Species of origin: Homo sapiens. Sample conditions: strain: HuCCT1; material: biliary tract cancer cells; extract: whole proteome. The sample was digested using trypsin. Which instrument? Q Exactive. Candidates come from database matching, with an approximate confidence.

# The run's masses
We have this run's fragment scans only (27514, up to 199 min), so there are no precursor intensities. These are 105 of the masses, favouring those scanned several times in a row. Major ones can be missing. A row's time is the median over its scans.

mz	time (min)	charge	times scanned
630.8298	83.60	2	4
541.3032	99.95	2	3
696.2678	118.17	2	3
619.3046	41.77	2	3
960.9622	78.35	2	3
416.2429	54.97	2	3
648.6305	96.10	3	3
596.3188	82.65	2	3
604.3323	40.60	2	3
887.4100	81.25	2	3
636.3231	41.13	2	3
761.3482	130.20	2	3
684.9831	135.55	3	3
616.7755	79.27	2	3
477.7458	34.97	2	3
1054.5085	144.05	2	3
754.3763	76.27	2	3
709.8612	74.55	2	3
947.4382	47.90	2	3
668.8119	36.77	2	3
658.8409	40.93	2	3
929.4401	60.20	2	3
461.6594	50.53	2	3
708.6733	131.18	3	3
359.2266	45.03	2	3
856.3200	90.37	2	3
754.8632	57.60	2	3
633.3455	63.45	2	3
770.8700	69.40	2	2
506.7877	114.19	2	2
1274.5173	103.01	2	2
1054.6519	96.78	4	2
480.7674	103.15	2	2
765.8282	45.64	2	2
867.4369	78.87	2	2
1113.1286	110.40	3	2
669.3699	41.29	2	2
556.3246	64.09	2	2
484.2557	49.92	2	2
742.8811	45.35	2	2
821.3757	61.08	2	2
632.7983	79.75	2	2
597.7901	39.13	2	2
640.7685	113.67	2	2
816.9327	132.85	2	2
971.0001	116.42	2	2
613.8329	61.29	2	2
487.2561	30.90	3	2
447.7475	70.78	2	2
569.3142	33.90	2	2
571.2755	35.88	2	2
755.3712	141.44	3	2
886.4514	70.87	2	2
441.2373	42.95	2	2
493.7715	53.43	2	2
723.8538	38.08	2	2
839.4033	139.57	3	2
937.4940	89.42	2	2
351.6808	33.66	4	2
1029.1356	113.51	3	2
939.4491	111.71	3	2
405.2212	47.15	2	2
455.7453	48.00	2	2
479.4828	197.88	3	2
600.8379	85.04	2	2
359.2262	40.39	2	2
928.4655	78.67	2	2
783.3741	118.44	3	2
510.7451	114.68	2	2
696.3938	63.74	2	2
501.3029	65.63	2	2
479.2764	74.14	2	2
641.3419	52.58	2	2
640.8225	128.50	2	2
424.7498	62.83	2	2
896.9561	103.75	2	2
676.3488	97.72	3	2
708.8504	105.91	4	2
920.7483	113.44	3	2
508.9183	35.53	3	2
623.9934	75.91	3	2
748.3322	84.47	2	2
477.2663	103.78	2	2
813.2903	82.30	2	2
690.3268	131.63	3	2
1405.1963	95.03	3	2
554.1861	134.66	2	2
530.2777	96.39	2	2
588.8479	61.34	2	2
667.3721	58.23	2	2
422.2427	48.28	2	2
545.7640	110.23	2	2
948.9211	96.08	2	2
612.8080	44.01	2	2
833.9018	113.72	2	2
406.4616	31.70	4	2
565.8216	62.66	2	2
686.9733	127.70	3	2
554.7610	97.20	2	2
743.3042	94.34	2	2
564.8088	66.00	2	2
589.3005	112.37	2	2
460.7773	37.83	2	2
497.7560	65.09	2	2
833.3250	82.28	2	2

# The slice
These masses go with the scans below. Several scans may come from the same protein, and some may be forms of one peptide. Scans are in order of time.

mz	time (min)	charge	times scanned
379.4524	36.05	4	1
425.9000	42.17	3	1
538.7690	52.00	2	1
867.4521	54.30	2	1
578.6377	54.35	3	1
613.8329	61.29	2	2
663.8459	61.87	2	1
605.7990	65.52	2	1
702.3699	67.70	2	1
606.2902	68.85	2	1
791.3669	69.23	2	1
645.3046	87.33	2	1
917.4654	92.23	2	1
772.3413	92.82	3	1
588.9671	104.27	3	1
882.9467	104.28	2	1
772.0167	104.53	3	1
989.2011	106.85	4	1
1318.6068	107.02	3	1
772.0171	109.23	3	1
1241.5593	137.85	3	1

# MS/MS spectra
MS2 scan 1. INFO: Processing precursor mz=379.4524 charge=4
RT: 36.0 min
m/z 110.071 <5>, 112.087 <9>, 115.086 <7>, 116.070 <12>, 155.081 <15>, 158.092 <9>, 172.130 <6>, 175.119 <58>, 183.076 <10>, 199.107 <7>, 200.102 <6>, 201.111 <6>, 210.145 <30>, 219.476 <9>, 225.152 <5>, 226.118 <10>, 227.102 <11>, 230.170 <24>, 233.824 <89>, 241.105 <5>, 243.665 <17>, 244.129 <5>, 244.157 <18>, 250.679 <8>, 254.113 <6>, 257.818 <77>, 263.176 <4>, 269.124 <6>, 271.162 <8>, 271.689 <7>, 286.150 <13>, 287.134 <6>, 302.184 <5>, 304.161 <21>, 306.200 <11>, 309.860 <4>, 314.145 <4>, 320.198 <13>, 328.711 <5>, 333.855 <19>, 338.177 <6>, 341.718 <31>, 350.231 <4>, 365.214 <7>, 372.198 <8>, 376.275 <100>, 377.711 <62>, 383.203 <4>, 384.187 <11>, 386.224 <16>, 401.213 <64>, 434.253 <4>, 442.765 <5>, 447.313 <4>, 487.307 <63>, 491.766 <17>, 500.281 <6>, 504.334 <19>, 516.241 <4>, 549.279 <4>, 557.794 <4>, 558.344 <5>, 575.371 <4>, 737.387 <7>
Fragment assignments:
112.087 imm R-NH3
158.092 y(1)-NH3
175.119 y(1)
199.107 int(PE-CO)
201.111 y(3)²⁺
219.476 b(3)³⁺
227.102 int(PE)
230.170 whole tag
257.818 b(4)³⁺
263.176 b(2)-NH3²⁺
271.689 b(2)²⁺
286.150 y(2)-H2O
287.134 y(2)-NH3
304.161 y(2)
320.198 b(3)-NH3²⁺
328.711 b(3)²⁺
333.855 b(6)³⁺
372.198 b(7)³⁺
377.711 b(4)-NH3²⁺
383.203 y(3)-H2O
384.187 y(3)-NH3
386.224 b(4)²⁺
401.213 y(3)
434.253 b(5)-NH3²⁺
442.765 b(5)²⁺
491.766 b(6)-NH3²⁺
500.281 b(6)²⁺
516.241 y(4)
549.279 b(7)-NH3²⁺
557.794 b(7)²⁺
Top candidate: (tmt)-RRNDLDDPER, 0.99

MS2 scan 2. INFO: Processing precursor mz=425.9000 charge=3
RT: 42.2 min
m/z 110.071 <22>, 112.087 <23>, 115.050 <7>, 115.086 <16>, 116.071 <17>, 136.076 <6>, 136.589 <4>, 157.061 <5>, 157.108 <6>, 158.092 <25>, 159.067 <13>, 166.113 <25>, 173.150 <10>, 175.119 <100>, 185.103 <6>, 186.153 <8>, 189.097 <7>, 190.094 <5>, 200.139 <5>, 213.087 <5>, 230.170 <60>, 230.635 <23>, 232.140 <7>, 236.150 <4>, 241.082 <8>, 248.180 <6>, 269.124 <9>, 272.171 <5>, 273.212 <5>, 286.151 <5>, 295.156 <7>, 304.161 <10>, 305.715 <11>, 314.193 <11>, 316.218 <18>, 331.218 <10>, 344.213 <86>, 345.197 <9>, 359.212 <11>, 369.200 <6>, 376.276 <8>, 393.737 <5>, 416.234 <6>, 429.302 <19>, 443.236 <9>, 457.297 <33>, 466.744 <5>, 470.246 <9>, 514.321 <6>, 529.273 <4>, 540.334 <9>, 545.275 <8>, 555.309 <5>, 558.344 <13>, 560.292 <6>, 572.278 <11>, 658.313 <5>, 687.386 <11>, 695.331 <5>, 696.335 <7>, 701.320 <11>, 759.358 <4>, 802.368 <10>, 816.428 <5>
Fragment assignments:
112.087 imm R-NH3
157.108 y(1)-H2O
158.092 y(1)-NH3
166.113 y(2)²⁺
175.119 y(1)
230.170 whole tag
230.635 y(3)²⁺
286.151 y(4)-H2O²⁺
295.156 y(4)²⁺
314.193 y(2)-NH3
316.218 a(1)
331.218 y(2)
344.213 b(1)
429.302 a(2)
443.236 y(3)-NH3
457.297 b(2)
466.744 y(7)²⁺
540.334 b(3)-H2O
558.344 b(3)
572.278 y(4)-NH3
687.386 b(4)
701.320 y(5)-NH3
802.368 y(6)-NH3
816.428 b(5)
Top candidate: (tmt)-NLTEEERR, 0.99

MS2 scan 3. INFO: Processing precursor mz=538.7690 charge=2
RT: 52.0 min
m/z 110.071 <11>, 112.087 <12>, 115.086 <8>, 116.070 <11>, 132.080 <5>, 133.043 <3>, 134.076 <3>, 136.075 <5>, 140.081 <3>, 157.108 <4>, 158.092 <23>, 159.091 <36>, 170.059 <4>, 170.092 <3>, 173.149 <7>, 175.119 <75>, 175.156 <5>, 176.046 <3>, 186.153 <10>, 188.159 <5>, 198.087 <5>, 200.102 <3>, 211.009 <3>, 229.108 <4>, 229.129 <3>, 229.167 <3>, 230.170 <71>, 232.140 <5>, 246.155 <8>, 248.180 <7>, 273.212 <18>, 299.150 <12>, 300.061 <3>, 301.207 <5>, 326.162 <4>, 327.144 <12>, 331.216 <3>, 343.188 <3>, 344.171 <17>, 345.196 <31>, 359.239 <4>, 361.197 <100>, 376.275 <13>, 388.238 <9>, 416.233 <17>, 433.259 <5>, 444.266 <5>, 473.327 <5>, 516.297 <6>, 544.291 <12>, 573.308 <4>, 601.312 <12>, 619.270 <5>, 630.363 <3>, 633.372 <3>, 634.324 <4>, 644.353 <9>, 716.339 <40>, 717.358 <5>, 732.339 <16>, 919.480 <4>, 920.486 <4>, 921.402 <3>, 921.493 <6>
Fragment assignments:
112.087 imm R-NH3
157.108 y(1)-H2O
158.092 y(1)-NH3
159.091 imm W
175.119 y(1)
200.102 int(AQ)
230.170 whole tag
343.188 y(2)-H2O
344.171 y(2)-NH3
345.196 b(1)
361.197 y(2)
388.238 a(2)
416.233 b(2)
516.297 a(3)
544.291 b(3)
601.312 b(4)
716.339 b(5)
732.339 y(6)
Top candidate: (tmt)-DAQGDWR, 0.98

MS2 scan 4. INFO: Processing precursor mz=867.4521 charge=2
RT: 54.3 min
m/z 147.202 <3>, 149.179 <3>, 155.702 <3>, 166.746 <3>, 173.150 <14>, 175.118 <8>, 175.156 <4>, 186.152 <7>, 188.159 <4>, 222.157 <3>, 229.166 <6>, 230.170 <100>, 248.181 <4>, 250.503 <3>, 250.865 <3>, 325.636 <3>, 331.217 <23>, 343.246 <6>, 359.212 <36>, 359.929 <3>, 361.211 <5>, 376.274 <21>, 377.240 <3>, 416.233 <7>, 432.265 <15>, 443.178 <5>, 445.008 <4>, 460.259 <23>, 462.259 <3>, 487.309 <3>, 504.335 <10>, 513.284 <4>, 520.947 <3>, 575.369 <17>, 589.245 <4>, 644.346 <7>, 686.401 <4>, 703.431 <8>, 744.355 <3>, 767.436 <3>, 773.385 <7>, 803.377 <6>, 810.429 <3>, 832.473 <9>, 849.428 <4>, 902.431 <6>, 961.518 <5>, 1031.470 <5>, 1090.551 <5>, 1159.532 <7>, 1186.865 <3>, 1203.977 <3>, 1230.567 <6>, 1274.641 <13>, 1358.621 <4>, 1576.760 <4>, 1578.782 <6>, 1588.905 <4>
Fragment assignments:
230.170 whole tag
331.217 a(1)
359.212 b(1)
376.274 y(1)
432.265 a(2)
443.178 int(PSEE)
460.259 b(2)
487.309 y(2)-NH3
504.335 y(2)
575.369 y(3)
644.346 b(4)
686.401 y(4)-NH3
703.431 y(4)
773.385 b(5)
832.473 y(5)
902.431 b(6)
961.518 y(6)
1031.470 b(7)
1090.551 y(7)
1159.532 b(8)
1230.567 b(9)
1274.641 y(9)
1358.621 b(10)
Top candidate: (tmt)-ETPSEEEQAQK(tmt), 0.99

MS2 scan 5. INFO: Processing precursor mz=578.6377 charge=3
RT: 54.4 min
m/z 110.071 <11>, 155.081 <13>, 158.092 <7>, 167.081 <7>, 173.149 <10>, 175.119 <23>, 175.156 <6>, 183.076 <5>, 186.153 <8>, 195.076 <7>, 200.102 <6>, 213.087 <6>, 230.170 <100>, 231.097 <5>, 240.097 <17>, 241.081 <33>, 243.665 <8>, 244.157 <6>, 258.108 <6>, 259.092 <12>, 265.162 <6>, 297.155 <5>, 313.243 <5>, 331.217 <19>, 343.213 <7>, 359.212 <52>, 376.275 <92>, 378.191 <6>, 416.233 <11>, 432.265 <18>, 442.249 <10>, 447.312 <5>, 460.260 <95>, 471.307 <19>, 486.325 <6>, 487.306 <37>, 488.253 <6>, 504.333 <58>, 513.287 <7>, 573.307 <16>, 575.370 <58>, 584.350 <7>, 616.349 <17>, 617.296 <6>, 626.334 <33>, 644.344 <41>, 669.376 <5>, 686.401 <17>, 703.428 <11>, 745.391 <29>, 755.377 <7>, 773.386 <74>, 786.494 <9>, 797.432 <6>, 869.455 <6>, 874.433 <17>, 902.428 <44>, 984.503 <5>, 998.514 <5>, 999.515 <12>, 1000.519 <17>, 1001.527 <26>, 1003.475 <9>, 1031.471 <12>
Same neutral mass as scan 4, in a different charge state and at about the same time. Shared peaks include that scan's b(4), b(5), b(6), b(7), y(1), y(2), y(3) and y(4).
Fragment assignments:
200.102 int(QA)
230.170 whole tag
231.097 int(EE-CO)
240.097 int(EQ-H2O)
241.081 int(EE-H2O)
244.157 y(2)-NH3²⁺
258.108 int(EQ)
259.092 int(EE)
331.217 a(1)
359.212 b(1)
376.275 y(1)
432.265 a(2)
442.249 b(2)-H2O
460.260 b(2)
486.325 y(2)-H2O
487.306 y(2)-NH3
504.333 y(2)
575.370 y(3)
616.349 a(4)
626.334 b(4)-H2O
644.344 b(4)
686.401 y(4)-NH3
703.428 y(4)
745.391 a(5)
755.377 b(5)-H2O
773.386 b(5)
874.433 a(6)
902.428 b(6)
1003.475 a(7)
1031.471 b(7)
Top candidate: (tmt)-ETPSEEEQAQK(tmt), 0.99

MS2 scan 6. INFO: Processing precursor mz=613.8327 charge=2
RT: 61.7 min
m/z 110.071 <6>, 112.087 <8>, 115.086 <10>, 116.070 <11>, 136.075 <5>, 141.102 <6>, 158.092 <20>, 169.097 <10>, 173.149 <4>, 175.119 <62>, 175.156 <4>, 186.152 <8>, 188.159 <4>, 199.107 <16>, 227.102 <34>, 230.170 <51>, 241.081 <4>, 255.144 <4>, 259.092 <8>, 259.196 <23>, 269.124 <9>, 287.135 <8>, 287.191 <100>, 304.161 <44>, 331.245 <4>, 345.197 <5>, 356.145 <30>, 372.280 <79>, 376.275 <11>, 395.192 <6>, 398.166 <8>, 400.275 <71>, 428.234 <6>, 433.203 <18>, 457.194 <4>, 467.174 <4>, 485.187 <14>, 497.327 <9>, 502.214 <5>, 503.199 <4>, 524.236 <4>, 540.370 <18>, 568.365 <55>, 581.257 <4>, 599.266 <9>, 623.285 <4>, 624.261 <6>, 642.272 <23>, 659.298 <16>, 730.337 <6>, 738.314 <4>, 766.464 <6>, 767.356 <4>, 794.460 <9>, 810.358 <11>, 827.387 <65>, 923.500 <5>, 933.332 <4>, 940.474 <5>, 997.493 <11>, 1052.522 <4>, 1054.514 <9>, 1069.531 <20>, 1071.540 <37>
Fragment assignments:
112.087 imm R-NH3
141.102 int(PA-CO)
158.092 y(1)-NH3
169.097 int(PA)
175.119 y(1)
199.107 int(PE-CO)
227.102 int(PE)
230.170 whole tag
241.081 int(EE-H2O)
259.092 int(EE)
259.196 a(1)
287.135 y(2)-NH3
287.191 b(1)
304.161 y(2)
356.145 int(PEE)
372.280 a(2)
395.192 int(PAPE)
400.275 b(2)
433.203 y(3)
485.187 int(PEEE)
497.327 b(3)
524.236 int(PAPEE)
540.370 a(4)
568.365 b(4)
642.272 y(5)-NH3
659.298 y(5)
730.337 y(6)
766.464 a(6)
794.460 b(6)
810.358 y(7)-NH3
827.387 y(7)
923.500 b(7)
940.474 y(8)
Top candidate: (tmt)-GIPAPEEER, 0.99

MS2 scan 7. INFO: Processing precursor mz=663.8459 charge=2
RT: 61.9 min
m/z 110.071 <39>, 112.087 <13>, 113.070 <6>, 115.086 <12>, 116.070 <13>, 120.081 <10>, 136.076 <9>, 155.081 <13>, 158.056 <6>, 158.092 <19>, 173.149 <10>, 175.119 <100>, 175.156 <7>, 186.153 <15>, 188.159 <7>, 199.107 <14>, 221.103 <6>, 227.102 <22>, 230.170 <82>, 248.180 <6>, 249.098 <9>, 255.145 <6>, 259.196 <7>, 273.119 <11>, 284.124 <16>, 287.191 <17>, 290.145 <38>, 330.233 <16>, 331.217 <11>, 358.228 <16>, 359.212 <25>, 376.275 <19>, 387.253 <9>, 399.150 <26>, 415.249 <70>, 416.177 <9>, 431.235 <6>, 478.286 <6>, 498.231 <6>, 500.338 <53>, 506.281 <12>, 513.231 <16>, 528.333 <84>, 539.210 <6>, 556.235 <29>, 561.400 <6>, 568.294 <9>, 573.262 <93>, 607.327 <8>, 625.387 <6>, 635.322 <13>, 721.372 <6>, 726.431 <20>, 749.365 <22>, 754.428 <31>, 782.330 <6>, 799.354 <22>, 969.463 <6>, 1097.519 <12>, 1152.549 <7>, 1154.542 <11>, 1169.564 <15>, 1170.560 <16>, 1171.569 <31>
Fragment assignments:
112.087 imm R-NH3
155.081 int(PG)
158.092 y(1)-NH3
175.119 y(1)
199.107 int(PE-CO)
227.102 int(PE)
230.170 whole tag
259.196 a(1)
273.119 y(2)-NH3
284.124 int(EPG)
287.191 b(1)
290.145 y(2)
330.233 a(2)
358.228 b(2)
387.253 a(3)
399.150 int(PGED)
415.249 b(3)
500.338 a(4)
528.333 b(4)
556.235 y(5)-NH3
573.262 y(5)
625.387 b(5)
726.431 a(6)
754.428 b(6)
782.330 y(7)-NH3
799.354 y(7)
969.463 y(9)
Top candidate: (tmt)-GAGLPEPGEDR, 0.99

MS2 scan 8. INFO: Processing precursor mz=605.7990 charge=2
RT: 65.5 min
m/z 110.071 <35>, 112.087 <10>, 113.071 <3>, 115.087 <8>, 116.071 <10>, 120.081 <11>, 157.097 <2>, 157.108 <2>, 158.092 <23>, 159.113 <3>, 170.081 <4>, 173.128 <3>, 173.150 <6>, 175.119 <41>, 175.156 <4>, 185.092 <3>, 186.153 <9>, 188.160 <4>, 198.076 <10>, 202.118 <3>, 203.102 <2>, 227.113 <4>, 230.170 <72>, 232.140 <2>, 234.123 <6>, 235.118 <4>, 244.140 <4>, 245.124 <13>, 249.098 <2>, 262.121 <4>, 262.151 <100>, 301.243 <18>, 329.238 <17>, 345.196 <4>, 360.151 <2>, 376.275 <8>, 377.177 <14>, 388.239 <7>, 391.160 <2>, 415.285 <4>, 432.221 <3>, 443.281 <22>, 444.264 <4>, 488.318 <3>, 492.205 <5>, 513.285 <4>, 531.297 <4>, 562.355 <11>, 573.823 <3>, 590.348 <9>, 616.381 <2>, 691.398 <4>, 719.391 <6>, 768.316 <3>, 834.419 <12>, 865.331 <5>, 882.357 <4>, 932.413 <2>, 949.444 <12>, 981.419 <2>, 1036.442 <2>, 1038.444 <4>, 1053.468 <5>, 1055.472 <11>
Fragment assignments:
112.087 imm R-NH3
120.081 imm F
157.108 y(1)-H2O
158.092 y(1)-NH3
175.119 y(1)
230.170 whole tag
234.123 int(NF-CO)
244.140 y(2)-H2O
245.124 y(2)-NH3
262.121 int(NF)
262.151 y(2)
301.243 a(1)
329.238 b(1)
360.151 y(3)-NH3
377.177 y(3)
391.160 int(NFE)
415.285 a(2)
443.281 b(2)
492.205 y(4)
562.355 a(3)
590.348 b(3)
691.398 a(4)
719.391 b(4)
768.316 y(6)
834.419 b(5)
865.331 y(7)-NH3
882.357 y(7)
932.413 b(6)-NH3
949.444 b(6)
Top candidate: (tmt)-VNFEDDSR, 0.99

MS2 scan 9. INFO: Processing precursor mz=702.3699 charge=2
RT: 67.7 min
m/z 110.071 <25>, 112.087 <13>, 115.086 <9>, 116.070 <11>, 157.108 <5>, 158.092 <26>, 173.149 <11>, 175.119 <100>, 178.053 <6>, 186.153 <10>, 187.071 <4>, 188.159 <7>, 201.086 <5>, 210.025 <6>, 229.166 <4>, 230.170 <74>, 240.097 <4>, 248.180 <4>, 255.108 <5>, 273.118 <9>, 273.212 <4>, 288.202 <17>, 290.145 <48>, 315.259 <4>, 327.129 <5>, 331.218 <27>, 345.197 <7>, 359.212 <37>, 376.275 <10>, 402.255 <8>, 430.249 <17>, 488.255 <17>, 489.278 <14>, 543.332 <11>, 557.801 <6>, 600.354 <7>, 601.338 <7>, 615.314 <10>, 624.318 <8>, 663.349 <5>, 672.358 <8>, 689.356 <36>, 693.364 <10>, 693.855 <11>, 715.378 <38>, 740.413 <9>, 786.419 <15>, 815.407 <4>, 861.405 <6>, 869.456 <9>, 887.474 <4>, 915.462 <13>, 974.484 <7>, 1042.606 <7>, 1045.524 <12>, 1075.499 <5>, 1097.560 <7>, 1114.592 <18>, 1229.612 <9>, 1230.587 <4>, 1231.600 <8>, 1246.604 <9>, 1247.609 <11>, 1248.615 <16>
Fragment assignments:
112.087 imm R-NH3
157.108 y(1)-H2O
158.092 y(1)-NH3
175.119 y(1)
187.071 int(DA)
201.086 int(AQ(deam))
230.170 whole tag
331.218 a(1)
359.212 b(1)
402.255 a(2)
430.249 b(2)
489.278 y(4)
543.332 b(3)
600.354 b(4)
689.356 y(6)
693.364 precursor-H2O²⁺
693.855 precursor-NH3²⁺
715.378 b(5)
786.419 b(6)
861.405 y(8)
915.462 b(7)
974.484 y(9)
1045.524 y(10)
1229.612 b(10)
Top candidate: (tmt)-EALGDAQ(deam)QSVR, 0.99

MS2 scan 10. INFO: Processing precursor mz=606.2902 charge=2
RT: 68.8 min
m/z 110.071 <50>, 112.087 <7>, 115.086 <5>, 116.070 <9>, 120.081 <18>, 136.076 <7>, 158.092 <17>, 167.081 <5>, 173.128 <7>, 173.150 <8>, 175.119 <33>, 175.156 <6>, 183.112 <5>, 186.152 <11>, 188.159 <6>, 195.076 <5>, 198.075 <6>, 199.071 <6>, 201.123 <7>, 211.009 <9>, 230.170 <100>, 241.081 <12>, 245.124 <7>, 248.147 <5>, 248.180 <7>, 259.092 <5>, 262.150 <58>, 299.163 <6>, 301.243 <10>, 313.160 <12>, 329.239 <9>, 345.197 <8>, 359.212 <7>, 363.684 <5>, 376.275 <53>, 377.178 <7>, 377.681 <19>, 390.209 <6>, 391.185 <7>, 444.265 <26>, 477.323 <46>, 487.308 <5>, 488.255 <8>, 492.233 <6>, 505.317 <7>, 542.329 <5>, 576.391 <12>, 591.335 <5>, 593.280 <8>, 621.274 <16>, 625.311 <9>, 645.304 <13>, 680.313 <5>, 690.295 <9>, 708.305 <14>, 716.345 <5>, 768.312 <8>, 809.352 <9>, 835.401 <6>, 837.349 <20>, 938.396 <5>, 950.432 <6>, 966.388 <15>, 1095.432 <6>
Compared with scan 8, the neutral mass is about 0.98 Da heavier. Recurring here: scan 8's b(1), y(1), y(2), y(3) and y(6). Shifted by that mass: that scan's b(2) to 444.265, b(3) to 591.335, b(5) to 835.401, b(6) to 950.432.
Fragment assignments:
112.087 imm R-NH3
120.081 imm F
158.092 y(1)-NH3
175.119 y(1)
230.170 whole tag
245.124 y(2)-NH3
262.150 y(2)
301.243 a(1)
329.239 b(1)
377.178 y(3)
444.265 b(2)
591.335 b(3)
768.312 y(6)
835.401 b(5)
950.432 b(6)
Top candidate: (tmt)-VN(deam)FEDDSR, 0.99

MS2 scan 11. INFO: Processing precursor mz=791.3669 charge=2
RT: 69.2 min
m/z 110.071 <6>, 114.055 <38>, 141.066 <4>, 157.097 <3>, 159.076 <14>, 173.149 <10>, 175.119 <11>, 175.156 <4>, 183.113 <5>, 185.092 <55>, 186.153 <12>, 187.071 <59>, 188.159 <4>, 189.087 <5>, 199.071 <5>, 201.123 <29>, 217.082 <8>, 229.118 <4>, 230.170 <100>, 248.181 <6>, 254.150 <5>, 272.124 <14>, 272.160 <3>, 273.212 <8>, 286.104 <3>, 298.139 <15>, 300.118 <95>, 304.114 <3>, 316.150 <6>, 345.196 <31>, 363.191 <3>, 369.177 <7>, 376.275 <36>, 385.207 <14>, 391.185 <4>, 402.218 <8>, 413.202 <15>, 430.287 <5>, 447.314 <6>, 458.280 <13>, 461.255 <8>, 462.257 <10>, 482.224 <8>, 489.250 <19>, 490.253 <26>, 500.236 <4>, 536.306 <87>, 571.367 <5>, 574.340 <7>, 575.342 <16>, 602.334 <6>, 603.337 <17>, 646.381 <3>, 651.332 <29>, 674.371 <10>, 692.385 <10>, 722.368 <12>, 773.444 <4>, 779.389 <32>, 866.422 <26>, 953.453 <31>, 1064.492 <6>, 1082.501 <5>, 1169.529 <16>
Fragment assignments:
114.055 b(1)
157.097 a(2)
159.076 int(AD-CO)
183.113 int(IS-H2O)
185.092 b(2)
187.071 int(AD)
189.087 int(SE-CO)
199.071 int(SE-H2O)
201.123 int(IS)
217.082 int(SE)
229.118 int(DI)
230.170 whole tag
272.124 a(3)
286.104 int(SES-H2O)
298.139 int(DIS-H2O)
300.118 b(3)
304.114 int(SES)
316.150 int(DIS)
376.275 y(1)
385.207 a(4)
413.202 b(4)
482.224 b(5)-H2O
500.236 b(5)
536.306 y(2)
651.332 y(3)
722.368 y(4)
779.389 y(5)
866.422 y(6)
953.453 y(7)
1064.492 y(8)-H2O
1082.501 y(8)
1169.529 y(9)
Top candidate: (ac)-AADISESSGADC(cam)K(tmt), 0.99

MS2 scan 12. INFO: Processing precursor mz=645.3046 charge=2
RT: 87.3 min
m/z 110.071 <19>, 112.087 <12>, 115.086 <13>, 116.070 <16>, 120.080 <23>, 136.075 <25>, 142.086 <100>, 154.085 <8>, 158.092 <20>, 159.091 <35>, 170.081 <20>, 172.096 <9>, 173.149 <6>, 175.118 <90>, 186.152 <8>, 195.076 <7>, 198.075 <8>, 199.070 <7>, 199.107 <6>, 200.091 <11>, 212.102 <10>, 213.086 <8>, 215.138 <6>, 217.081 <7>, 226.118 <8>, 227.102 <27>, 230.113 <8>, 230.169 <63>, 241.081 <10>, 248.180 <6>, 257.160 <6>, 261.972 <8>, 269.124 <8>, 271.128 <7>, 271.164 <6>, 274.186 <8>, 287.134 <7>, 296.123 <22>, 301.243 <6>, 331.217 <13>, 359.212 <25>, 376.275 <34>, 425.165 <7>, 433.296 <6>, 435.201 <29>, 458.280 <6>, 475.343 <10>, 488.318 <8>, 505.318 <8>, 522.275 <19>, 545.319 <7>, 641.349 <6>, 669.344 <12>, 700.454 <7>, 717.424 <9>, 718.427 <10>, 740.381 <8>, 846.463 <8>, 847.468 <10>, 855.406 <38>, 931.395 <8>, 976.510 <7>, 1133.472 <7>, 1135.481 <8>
Fragment assignments:
112.087 imm R-NH3
120.080 imm F
136.075 imm Y
158.092 y(1)-NH3
175.118 y(1)
230.169 whole tag
287.134 y(2)-NH3
331.217 a(1)
359.212 b(1)
435.201 y(3)
522.275 b(2)
641.349 a(3)
669.344 b(3)
740.381 b(4)
855.406 b(5)
931.395 y(7)
Top candidate: (tmt)-EYFADMER, 0.99

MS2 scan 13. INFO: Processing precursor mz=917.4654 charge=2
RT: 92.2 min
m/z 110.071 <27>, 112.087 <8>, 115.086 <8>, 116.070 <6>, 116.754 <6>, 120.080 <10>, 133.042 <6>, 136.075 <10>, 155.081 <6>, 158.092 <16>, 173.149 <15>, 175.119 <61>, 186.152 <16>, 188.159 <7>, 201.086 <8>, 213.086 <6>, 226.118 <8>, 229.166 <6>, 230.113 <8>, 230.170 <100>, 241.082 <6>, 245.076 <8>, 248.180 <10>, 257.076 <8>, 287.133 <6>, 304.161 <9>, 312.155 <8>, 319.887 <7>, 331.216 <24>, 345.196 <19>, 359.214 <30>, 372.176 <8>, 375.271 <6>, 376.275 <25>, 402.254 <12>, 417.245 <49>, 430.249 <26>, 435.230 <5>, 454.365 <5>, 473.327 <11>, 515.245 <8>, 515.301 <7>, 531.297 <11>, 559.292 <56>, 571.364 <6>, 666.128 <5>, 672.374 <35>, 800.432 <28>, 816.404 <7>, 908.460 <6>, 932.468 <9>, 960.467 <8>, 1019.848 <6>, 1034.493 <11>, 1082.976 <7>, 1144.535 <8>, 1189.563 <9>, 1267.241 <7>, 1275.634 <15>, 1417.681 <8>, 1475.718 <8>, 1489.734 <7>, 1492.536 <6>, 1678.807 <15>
Fragment assignments:
112.087 imm R-NH3
133.042 imm C(cam)
158.092 y(1)-NH3
175.119 y(1)
201.086 int(AE)
230.113 int(TQ)
230.170 whole tag
287.133 y(2)-NH3
304.161 y(2)
331.216 a(1)
359.214 b(1)
402.254 a(2)
417.245 y(3)
430.249 b(2)
515.245 y(4)-NH3
531.297 a(3)
559.292 b(3)
672.374 b(4)
800.432 b(5)
908.460 precursor-H2O²⁺
932.468 a(6)
960.467 b(6)
1034.493 y(8)
1144.535 y(9)-H2O
1189.563 b(8)
1275.634 y(10)
1417.681 b(10)
1475.718 y(12)
Top candidate: (tmt)-EAELQC(cam)TQLDLER, 0.99

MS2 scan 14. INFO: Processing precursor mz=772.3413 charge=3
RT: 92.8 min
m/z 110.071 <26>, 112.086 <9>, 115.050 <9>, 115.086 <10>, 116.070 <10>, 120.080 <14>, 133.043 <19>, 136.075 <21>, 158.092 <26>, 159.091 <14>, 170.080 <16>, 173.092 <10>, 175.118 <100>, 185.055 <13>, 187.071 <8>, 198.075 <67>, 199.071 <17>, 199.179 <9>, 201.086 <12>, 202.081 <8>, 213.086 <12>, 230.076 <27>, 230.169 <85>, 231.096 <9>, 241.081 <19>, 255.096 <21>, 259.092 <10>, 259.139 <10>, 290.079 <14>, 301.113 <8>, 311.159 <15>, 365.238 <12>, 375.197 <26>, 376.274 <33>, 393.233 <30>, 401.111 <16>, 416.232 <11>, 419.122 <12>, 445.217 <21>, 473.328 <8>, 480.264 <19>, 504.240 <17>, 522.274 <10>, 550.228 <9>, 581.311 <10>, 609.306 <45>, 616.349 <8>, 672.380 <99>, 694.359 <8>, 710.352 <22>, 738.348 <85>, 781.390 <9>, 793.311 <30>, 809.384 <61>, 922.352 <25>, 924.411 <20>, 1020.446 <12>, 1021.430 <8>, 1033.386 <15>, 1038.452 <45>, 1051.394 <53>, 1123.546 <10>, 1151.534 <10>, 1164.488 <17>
Fragment assignments:
112.086 imm R-NH3
133.043 imm C(cam)
136.075 imm Y
158.092 y(1)-NH3
173.092 int(EA-CO)
175.118 y(1)
187.071 int(AN(deam))
201.086 int(EA)
202.081 int(N(deam)N-CO)
230.076 int(N(deam)N)
230.169 whole tag
231.096 int(EE-CO)
241.081 int(EE-H2O)
259.092 int(EE)
290.079 int(EC(cam))
301.113 int(AN(deam)N)
365.238 a(1)
375.197 y(3)
393.233 b(1)
401.111 int(EEC(cam)-H2O)
419.122 int(EEC(cam))
480.264 b(2)
504.240 y(4)
581.311 a(3)
609.306 b(3)
710.352 a(4)
738.348 b(4)
781.390 a(5)
793.311 y(6)
809.384 b(5)
922.352 y(7)
924.411 b(6)
1020.446 b(7)-H2O
1021.430 b(7)-NH3
1033.386 y(8)-H2O
1038.452 b(7)
1051.394 y(8)
1123.546 a(8)
1151.534 b(8)
1164.488 y(9)
Top candidate: (tmt)-YSEEAN(deam)NLIEEC(cam)EQ(deam)AER, 0.95; or (tmt)-YSEEANN(deam)LIEEC(cam)EQ(deam)AER, 0.05

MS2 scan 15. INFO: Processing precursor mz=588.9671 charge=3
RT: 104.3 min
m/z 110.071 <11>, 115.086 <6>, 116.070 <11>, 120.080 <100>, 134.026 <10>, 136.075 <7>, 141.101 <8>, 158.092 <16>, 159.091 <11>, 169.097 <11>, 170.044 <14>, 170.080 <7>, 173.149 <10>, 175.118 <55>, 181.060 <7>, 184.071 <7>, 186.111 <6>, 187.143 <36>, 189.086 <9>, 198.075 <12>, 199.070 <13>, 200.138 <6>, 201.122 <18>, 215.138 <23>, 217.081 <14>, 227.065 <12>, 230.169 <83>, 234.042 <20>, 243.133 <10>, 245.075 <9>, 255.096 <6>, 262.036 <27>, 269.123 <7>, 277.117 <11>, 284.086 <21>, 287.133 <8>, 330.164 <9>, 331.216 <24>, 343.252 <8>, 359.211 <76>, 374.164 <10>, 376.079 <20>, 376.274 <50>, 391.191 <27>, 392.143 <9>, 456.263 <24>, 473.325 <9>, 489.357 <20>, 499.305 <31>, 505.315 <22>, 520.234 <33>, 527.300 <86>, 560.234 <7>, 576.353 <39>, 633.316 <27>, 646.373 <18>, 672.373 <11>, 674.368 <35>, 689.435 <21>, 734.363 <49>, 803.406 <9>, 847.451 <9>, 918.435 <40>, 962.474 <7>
Fragment assignments:
120.080 imm F
141.101 int(PA-CO)
158.092 y(1)-NH3
169.097 int(PA)
175.118 y(1)
187.143 int(IT-CO)
189.086 int(ES-CO)
199.070 int(ES-H2O)
215.138 int(IT)
217.081 int(ES)
227.065 int(ED-H2O)
230.169 whole tag
243.133 int(LE)
245.075 int(ED)
277.117 int(FE)
287.133 y(2)-NH3
330.164 int(DIT)
331.216 a(1)
359.211 b(1)
374.164 y(3)-NH3
391.191 y(3)
392.143 int(FED)
456.263 b(2)
499.305 a(3)
520.234 y(4)
527.300 b(3)
560.234 int(PAFED)
633.316 y(5)
646.373 a(4)
674.368 b(4)
734.363 y(6)
803.406 b(5)
847.451 y(7)
918.435 b(6)
962.474 y(8)
Top candidate: (tmt)-EPAFEDITLESER, 0.99

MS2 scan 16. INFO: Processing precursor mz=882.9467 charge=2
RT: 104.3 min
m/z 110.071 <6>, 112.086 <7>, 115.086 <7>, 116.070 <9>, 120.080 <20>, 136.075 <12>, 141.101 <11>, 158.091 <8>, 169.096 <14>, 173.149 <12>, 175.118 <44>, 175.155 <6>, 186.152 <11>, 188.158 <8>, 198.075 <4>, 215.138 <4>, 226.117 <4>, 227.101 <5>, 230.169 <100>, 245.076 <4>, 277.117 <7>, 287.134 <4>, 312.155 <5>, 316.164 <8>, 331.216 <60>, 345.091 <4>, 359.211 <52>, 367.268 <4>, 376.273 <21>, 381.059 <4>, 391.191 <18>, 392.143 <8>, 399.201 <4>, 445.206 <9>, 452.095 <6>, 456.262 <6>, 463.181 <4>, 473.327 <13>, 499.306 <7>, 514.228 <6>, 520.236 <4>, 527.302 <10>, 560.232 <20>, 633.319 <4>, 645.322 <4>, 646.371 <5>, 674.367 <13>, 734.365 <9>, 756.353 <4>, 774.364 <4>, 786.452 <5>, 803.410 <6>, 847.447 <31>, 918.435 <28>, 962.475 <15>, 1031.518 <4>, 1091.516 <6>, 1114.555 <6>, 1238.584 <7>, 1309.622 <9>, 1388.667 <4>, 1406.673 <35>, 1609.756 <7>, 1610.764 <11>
The same neutral mass as scan 15, at another charge and at about the same time. The peaks in common include scan 15's b(6), y(1), y(3), y(4), y(5), y(6), y(7) and y(8).
Fragment assignments:
112.086 imm R-NH3
120.080 imm F
141.101 int(PA-CO)
158.091 y(1)-NH3
169.096 int(PA)
175.118 y(1)
215.138 int(IT)
230.169 whole tag
245.076 int(ED)
277.117 int(FE)
287.134 y(2)-NH3
316.164 int(PAF)
331.216 a(1)
359.211 b(1)
391.191 y(3)
392.143 int(FED)
445.206 int(PAFE)
456.262 b(2)
463.181 int(AFED)
499.306 a(3)
520.236 y(4)
527.302 b(3)
560.232 int(PAFED)
633.319 y(5)
646.371 a(4)
674.367 b(4)
734.365 y(6)
803.410 b(5)
847.447 y(7)
918.435 b(6)
962.475 y(8)
1031.518 b(7)
1091.516 y(9)
1114.555 b(8)-H2O
1238.584 y(10)
1309.622 y(11)
1388.667 y(12)-H2O
1406.673 y(12)
Top candidate: (tmt)-EPAFEDITLESER, 0.99

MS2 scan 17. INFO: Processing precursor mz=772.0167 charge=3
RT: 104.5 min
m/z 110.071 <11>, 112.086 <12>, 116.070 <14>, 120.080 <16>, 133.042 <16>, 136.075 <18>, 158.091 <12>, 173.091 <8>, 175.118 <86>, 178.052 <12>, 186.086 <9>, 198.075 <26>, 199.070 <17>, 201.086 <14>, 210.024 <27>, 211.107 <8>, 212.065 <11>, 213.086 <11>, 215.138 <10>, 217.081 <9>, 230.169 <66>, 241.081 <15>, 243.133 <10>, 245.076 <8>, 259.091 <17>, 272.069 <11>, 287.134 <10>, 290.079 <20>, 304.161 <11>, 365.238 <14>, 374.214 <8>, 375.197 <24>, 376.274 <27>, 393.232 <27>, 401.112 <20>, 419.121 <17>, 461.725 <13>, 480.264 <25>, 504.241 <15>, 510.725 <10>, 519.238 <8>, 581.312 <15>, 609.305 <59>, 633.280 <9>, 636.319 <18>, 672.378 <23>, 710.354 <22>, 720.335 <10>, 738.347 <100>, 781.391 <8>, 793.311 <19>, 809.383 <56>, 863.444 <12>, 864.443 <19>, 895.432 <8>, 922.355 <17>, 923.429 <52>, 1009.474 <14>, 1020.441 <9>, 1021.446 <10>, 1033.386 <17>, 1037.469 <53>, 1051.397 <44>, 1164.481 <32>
Relative to scan 14, the neutral mass is about 0.97 Da lighter. Recurring here: that scan's b(5), y(1), y(3), y(4), y(6), y(7), y(8) and y(9). Shifted by that mass: that scan's b(6) to 923.429, b(7) to 1037.469.
Fragment assignments:
112.086 imm R-NH3
133.042 imm C(cam)
136.075 imm Y
158.091 y(1)-NH3
173.091 int(EA-CO)
175.118 y(1)
186.086 int(AN)
199.070 int(SE-H2O)
201.086 int(EA)
215.138 int(IE-CO)
217.081 int(SE)
230.169 whole tag
241.081 int(EE-H2O)
243.133 int(IE)
259.091 int(EE)
272.069 int(EC(cam)-H2O)
287.134 y(2)-NH3
290.079 int(EC(cam))
304.161 y(2)
365.238 a(1)
375.197 y(3)
393.232 b(1)
401.112 int(EEC(cam)-H2O)
419.121 int(EEC(cam))
480.264 b(2)
504.241 y(4)
581.312 a(3)
609.305 b(3)
633.280 y(5)
710.354 a(4)
720.335 b(4)-H2O
738.347 b(4)
781.391 a(5)
793.311 y(6)
809.383 b(5)
895.432 a(6)
922.355 y(7)
923.429 b(6)
1009.474 a(7)
1020.441 b(7)-NH3
1021.446 b(7)-NH3 iso1
1033.386 y(8)-H2O
1037.469 b(7)
1051.397 y(8)
1164.481 y(9)
Top candidate: (tmt)-YSEEANNLIEEC(cam)EQ(deam)AER, 0.99

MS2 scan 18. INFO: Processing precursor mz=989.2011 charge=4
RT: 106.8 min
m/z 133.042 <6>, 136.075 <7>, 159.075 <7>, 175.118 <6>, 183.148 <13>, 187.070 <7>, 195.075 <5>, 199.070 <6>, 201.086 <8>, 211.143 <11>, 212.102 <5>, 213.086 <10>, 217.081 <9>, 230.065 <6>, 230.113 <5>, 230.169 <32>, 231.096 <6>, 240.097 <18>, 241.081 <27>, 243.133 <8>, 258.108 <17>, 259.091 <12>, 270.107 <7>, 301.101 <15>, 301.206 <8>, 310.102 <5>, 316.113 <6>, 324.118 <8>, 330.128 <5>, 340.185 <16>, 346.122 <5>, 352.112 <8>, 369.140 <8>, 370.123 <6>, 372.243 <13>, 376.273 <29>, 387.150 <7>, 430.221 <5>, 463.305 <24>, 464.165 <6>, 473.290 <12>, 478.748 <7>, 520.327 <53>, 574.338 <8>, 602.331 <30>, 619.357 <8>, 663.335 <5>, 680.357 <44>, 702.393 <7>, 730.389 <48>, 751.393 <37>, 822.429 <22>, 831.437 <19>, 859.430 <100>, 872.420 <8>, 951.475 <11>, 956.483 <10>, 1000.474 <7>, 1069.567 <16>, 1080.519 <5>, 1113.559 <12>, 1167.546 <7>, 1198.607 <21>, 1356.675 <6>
Fragment assignments:
133.042 imm C(cam)
159.075 int(GT)
183.148 int(PL-CO)
187.070 int(EG)
199.070 int(ES-H2O)
201.086 int(AE)
211.143 int(PL)
212.102 int(QT-H2O)
213.086 int(TE-H2O)
217.081 int(ES)
230.113 int(QT)
230.169 whole tag
231.096 int(TE)
240.097 int(EQ-H2O)
241.081 int(EE-H2O)
243.133 int(LE)
258.108 int(EQ)
259.091 int(EE)
301.206 b(1)
316.113 int(DAE)
330.128 int(AEE)
340.185 int(EPL)
346.122 int(EES)
369.140 int(EQE-H2O)
372.243 b(2)
376.273 y(1)
387.150 int(EQE)
463.305 y(2)
473.290 b(3)
520.327 y(3)
574.338 a(4)
602.331 b(4)
663.335 y(4)-NH3
680.357 y(4)
702.393 a(5)
730.389 b(5)
751.393 y(5)
822.429 y(6)
831.437 a(6)
859.430 b(6)
951.475 y(7)
956.483 b(7)
1069.567 b(8)
1080.519 y(8)
1167.546 y(9)
1198.607 b(9)
1356.675 b(11)
Top candidate: (tmt)-AATEQEPLEGTEQTLDAEEEQEESEEAAC(cam)GSK(tmt), 0.99

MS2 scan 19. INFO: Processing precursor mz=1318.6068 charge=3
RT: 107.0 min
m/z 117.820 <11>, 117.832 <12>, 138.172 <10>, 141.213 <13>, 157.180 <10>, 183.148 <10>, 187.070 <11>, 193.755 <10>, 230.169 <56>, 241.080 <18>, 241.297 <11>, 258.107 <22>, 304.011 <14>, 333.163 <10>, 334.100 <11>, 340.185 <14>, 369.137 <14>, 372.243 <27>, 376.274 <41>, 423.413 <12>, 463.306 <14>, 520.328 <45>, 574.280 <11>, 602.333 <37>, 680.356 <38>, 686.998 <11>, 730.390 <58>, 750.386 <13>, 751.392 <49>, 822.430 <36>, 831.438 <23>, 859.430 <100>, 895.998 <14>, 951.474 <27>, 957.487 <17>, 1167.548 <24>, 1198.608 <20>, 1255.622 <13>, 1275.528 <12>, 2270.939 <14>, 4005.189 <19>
Same neutral mass as scan 18, at another charge and at about the same time. Shared peaks include that scan's y(1), y(2), y(3), y(4), y(5), y(6), y(7) and y(9).
Fragment assignments:
187.070 int(EG)
230.169 whole tag
258.107 int(EQ)
340.185 int(EPL)
372.243 b(2)
376.274 y(1)
463.306 y(2)
520.328 y(3)
602.333 b(4)
680.356 y(4)
730.390 b(5)
751.392 y(5)
822.430 y(6)
831.438 a(6)
859.430 b(6)
951.474 y(7)
1167.548 y(9)
1198.608 b(9)
1255.622 b(10)
Top candidate: (tmt)-AATEQEPLEGTEQTLDAEEEQEESEEAAC(cam)GSK(tmt), 0.90

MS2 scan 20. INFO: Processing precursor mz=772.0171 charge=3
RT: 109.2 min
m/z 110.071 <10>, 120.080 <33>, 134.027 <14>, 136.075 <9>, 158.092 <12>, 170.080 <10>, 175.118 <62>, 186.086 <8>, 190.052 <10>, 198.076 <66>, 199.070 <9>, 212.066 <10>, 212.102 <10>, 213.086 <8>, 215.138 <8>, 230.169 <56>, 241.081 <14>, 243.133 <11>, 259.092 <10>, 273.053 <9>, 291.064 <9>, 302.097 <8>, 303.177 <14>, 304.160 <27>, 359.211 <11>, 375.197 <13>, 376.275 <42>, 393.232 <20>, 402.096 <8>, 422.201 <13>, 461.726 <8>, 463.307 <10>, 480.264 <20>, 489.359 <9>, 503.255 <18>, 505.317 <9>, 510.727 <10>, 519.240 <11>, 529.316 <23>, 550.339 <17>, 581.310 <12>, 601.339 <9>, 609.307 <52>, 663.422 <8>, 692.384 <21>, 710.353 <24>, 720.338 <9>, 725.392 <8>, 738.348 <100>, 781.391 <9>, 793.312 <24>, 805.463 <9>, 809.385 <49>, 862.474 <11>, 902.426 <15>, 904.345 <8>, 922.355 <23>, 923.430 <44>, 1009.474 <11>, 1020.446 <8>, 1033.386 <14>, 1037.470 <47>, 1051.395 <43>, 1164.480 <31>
The same precursor as scan 17, but 5 min later. Shared peaks include scan 17's b(7), y(1), y(2), y(3), y(6), y(7), y(8) and y(9).
Fragment assignments:
136.075 imm Y
158.092 y(1)-NH3
175.118 y(1)
186.086 int(AN)
215.138 int(IE-CO)
230.169 whole tag
241.081 int(EE-H2O)
243.133 int(IE)
259.092 int(EE)
304.160 y(2)
375.197 y(3)
393.232 b(1)
480.264 b(2)
581.310 a(3)
609.307 b(3)
710.353 a(4)
720.338 b(4)-H2O
738.348 b(4)
781.391 a(5)
793.312 y(6)
809.385 b(5)
904.345 y(7)-H2O
922.355 y(7)
923.430 b(6)
1009.474 a(7)
1020.446 b(7)-NH3
1033.386 y(8)-H2O
1037.470 b(7)
1051.395 y(8)
1164.480 y(9)
Top candidate: (tmt)-YSEEANNLIEEC(cam)EQ(deam)AER, 0.55

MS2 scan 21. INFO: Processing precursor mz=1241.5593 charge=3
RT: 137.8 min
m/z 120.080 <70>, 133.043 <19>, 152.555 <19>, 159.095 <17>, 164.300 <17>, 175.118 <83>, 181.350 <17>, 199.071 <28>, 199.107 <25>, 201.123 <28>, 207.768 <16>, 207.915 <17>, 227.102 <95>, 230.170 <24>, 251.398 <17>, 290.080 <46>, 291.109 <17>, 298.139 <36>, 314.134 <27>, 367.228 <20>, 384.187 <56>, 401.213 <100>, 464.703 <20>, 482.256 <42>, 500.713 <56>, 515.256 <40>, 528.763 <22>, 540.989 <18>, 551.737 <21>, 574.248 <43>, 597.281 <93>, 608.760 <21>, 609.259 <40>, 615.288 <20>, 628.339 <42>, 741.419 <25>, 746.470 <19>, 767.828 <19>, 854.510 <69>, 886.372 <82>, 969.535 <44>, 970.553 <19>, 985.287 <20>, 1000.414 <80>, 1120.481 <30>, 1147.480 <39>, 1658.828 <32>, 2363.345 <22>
Fragment assignments:
120.080 imm F
133.043 imm C(cam)
175.118 y(1)
199.107 int(PE-CO)
227.102 int(PE)
230.170 whole tag
290.080 int(C(cam)E)
298.139 int(PEA)
314.134 int(SPE)
367.228 b(1)
384.187 y(3)-NH3
401.213 y(3)
482.256 b(2)
500.713 b(7)²⁺
515.256 y(4)
574.248 b(8)²⁺
597.281 b(3)
628.339 y(5)
741.419 y(6)
854.510 y(7)
886.372 b(6)
969.535 y(8)
1000.414 b(7)
1147.480 b(8)
Top candidate: (tmt)-HDDSSDNFC(cam)EADDIQSPEAEYVDLLLNPER, 0.90

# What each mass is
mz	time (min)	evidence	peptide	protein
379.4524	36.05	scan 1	(tmt)-RRNDLDDPER	SF3B3
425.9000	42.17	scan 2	(tmt)-NLTEEERR	MFAP1
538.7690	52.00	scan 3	(tmt)-DAQGDWR	CCDC9B
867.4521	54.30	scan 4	(tmt)-ETPSEEEQAQK(tmt)	CCDC9B
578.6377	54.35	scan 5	(tmt)-ETPSEEEQAQK(tmt)	CCDC9B
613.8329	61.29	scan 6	(tmt)-GIPAPEEER	AHSA1
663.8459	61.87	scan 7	(tmt)-GAGLPEPGEDR	CCDC9B
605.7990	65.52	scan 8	(tmt)-VNFEDDSR	SEC31A (or a close relative)
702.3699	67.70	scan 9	(tmt)-EALGDAQ(deam)QSVR	DNAJC7
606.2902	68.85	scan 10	(tmt)-VN(deam)FEDDSR	SEC31A (or a close relative)
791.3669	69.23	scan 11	(ac)-AADISESSGADC(cam)K(tmt)	DENR
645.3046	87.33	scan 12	(tmt)-EYFADMER	TOP2B
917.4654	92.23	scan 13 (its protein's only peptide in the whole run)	(tmt)-EAELQC(cam)TQLDLER	TRIM16 (rests on one peptide)
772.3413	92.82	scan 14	(tmt)-YSEEAN(deam)NLIEEC(cam)EQ(deam)AER (site uncertain)	ERO1A
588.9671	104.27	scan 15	(tmt)-EPAFEDITLESER	PRPF40A
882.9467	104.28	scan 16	(tmt)-EPAFEDITLESER	PRPF40A
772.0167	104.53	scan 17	(tmt)-YSEEANNLIEEC(cam)EQ(deam)AER	ERO1A
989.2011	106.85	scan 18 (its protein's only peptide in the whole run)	(tmt)-AATEQEPLEGTEQTLDAEEEQEESEEAAC(cam)GSK(tmt)	ABT1 (rests on one peptide)
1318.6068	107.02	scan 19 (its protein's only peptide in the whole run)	(tmt)-AATEQEPLEGTEQTLDAEEEQEESEEAAC(cam)GSK(tmt)	ABT1 (rests on one peptide)
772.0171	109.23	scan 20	(tmt)-YSEEANNLIEEC(cam)EQ(deam)AER (uncertain)	ERO1A, if the peptide is right
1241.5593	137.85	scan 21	(tmt)-HDDSSDNFC(cam)EADDIQSPEAEYVDLLLNPER	ERO1A

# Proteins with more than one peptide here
- Scans 3, 4, 5 and 7: 3 peptides of Coiled-coil domain-containing protein 9B (CCDC9B, Q6ZUT6). These scans cover residues 255-261, 361-371 and 481-491 of its 534 residues.
- Scans 14, 17 and 21: 2 peptides of ERO1-like protein alpha (ERO1A, Q96HE7). These scans cover residues 120-136 and 158-187 of its 468 residues. Scan 20 may belong here too.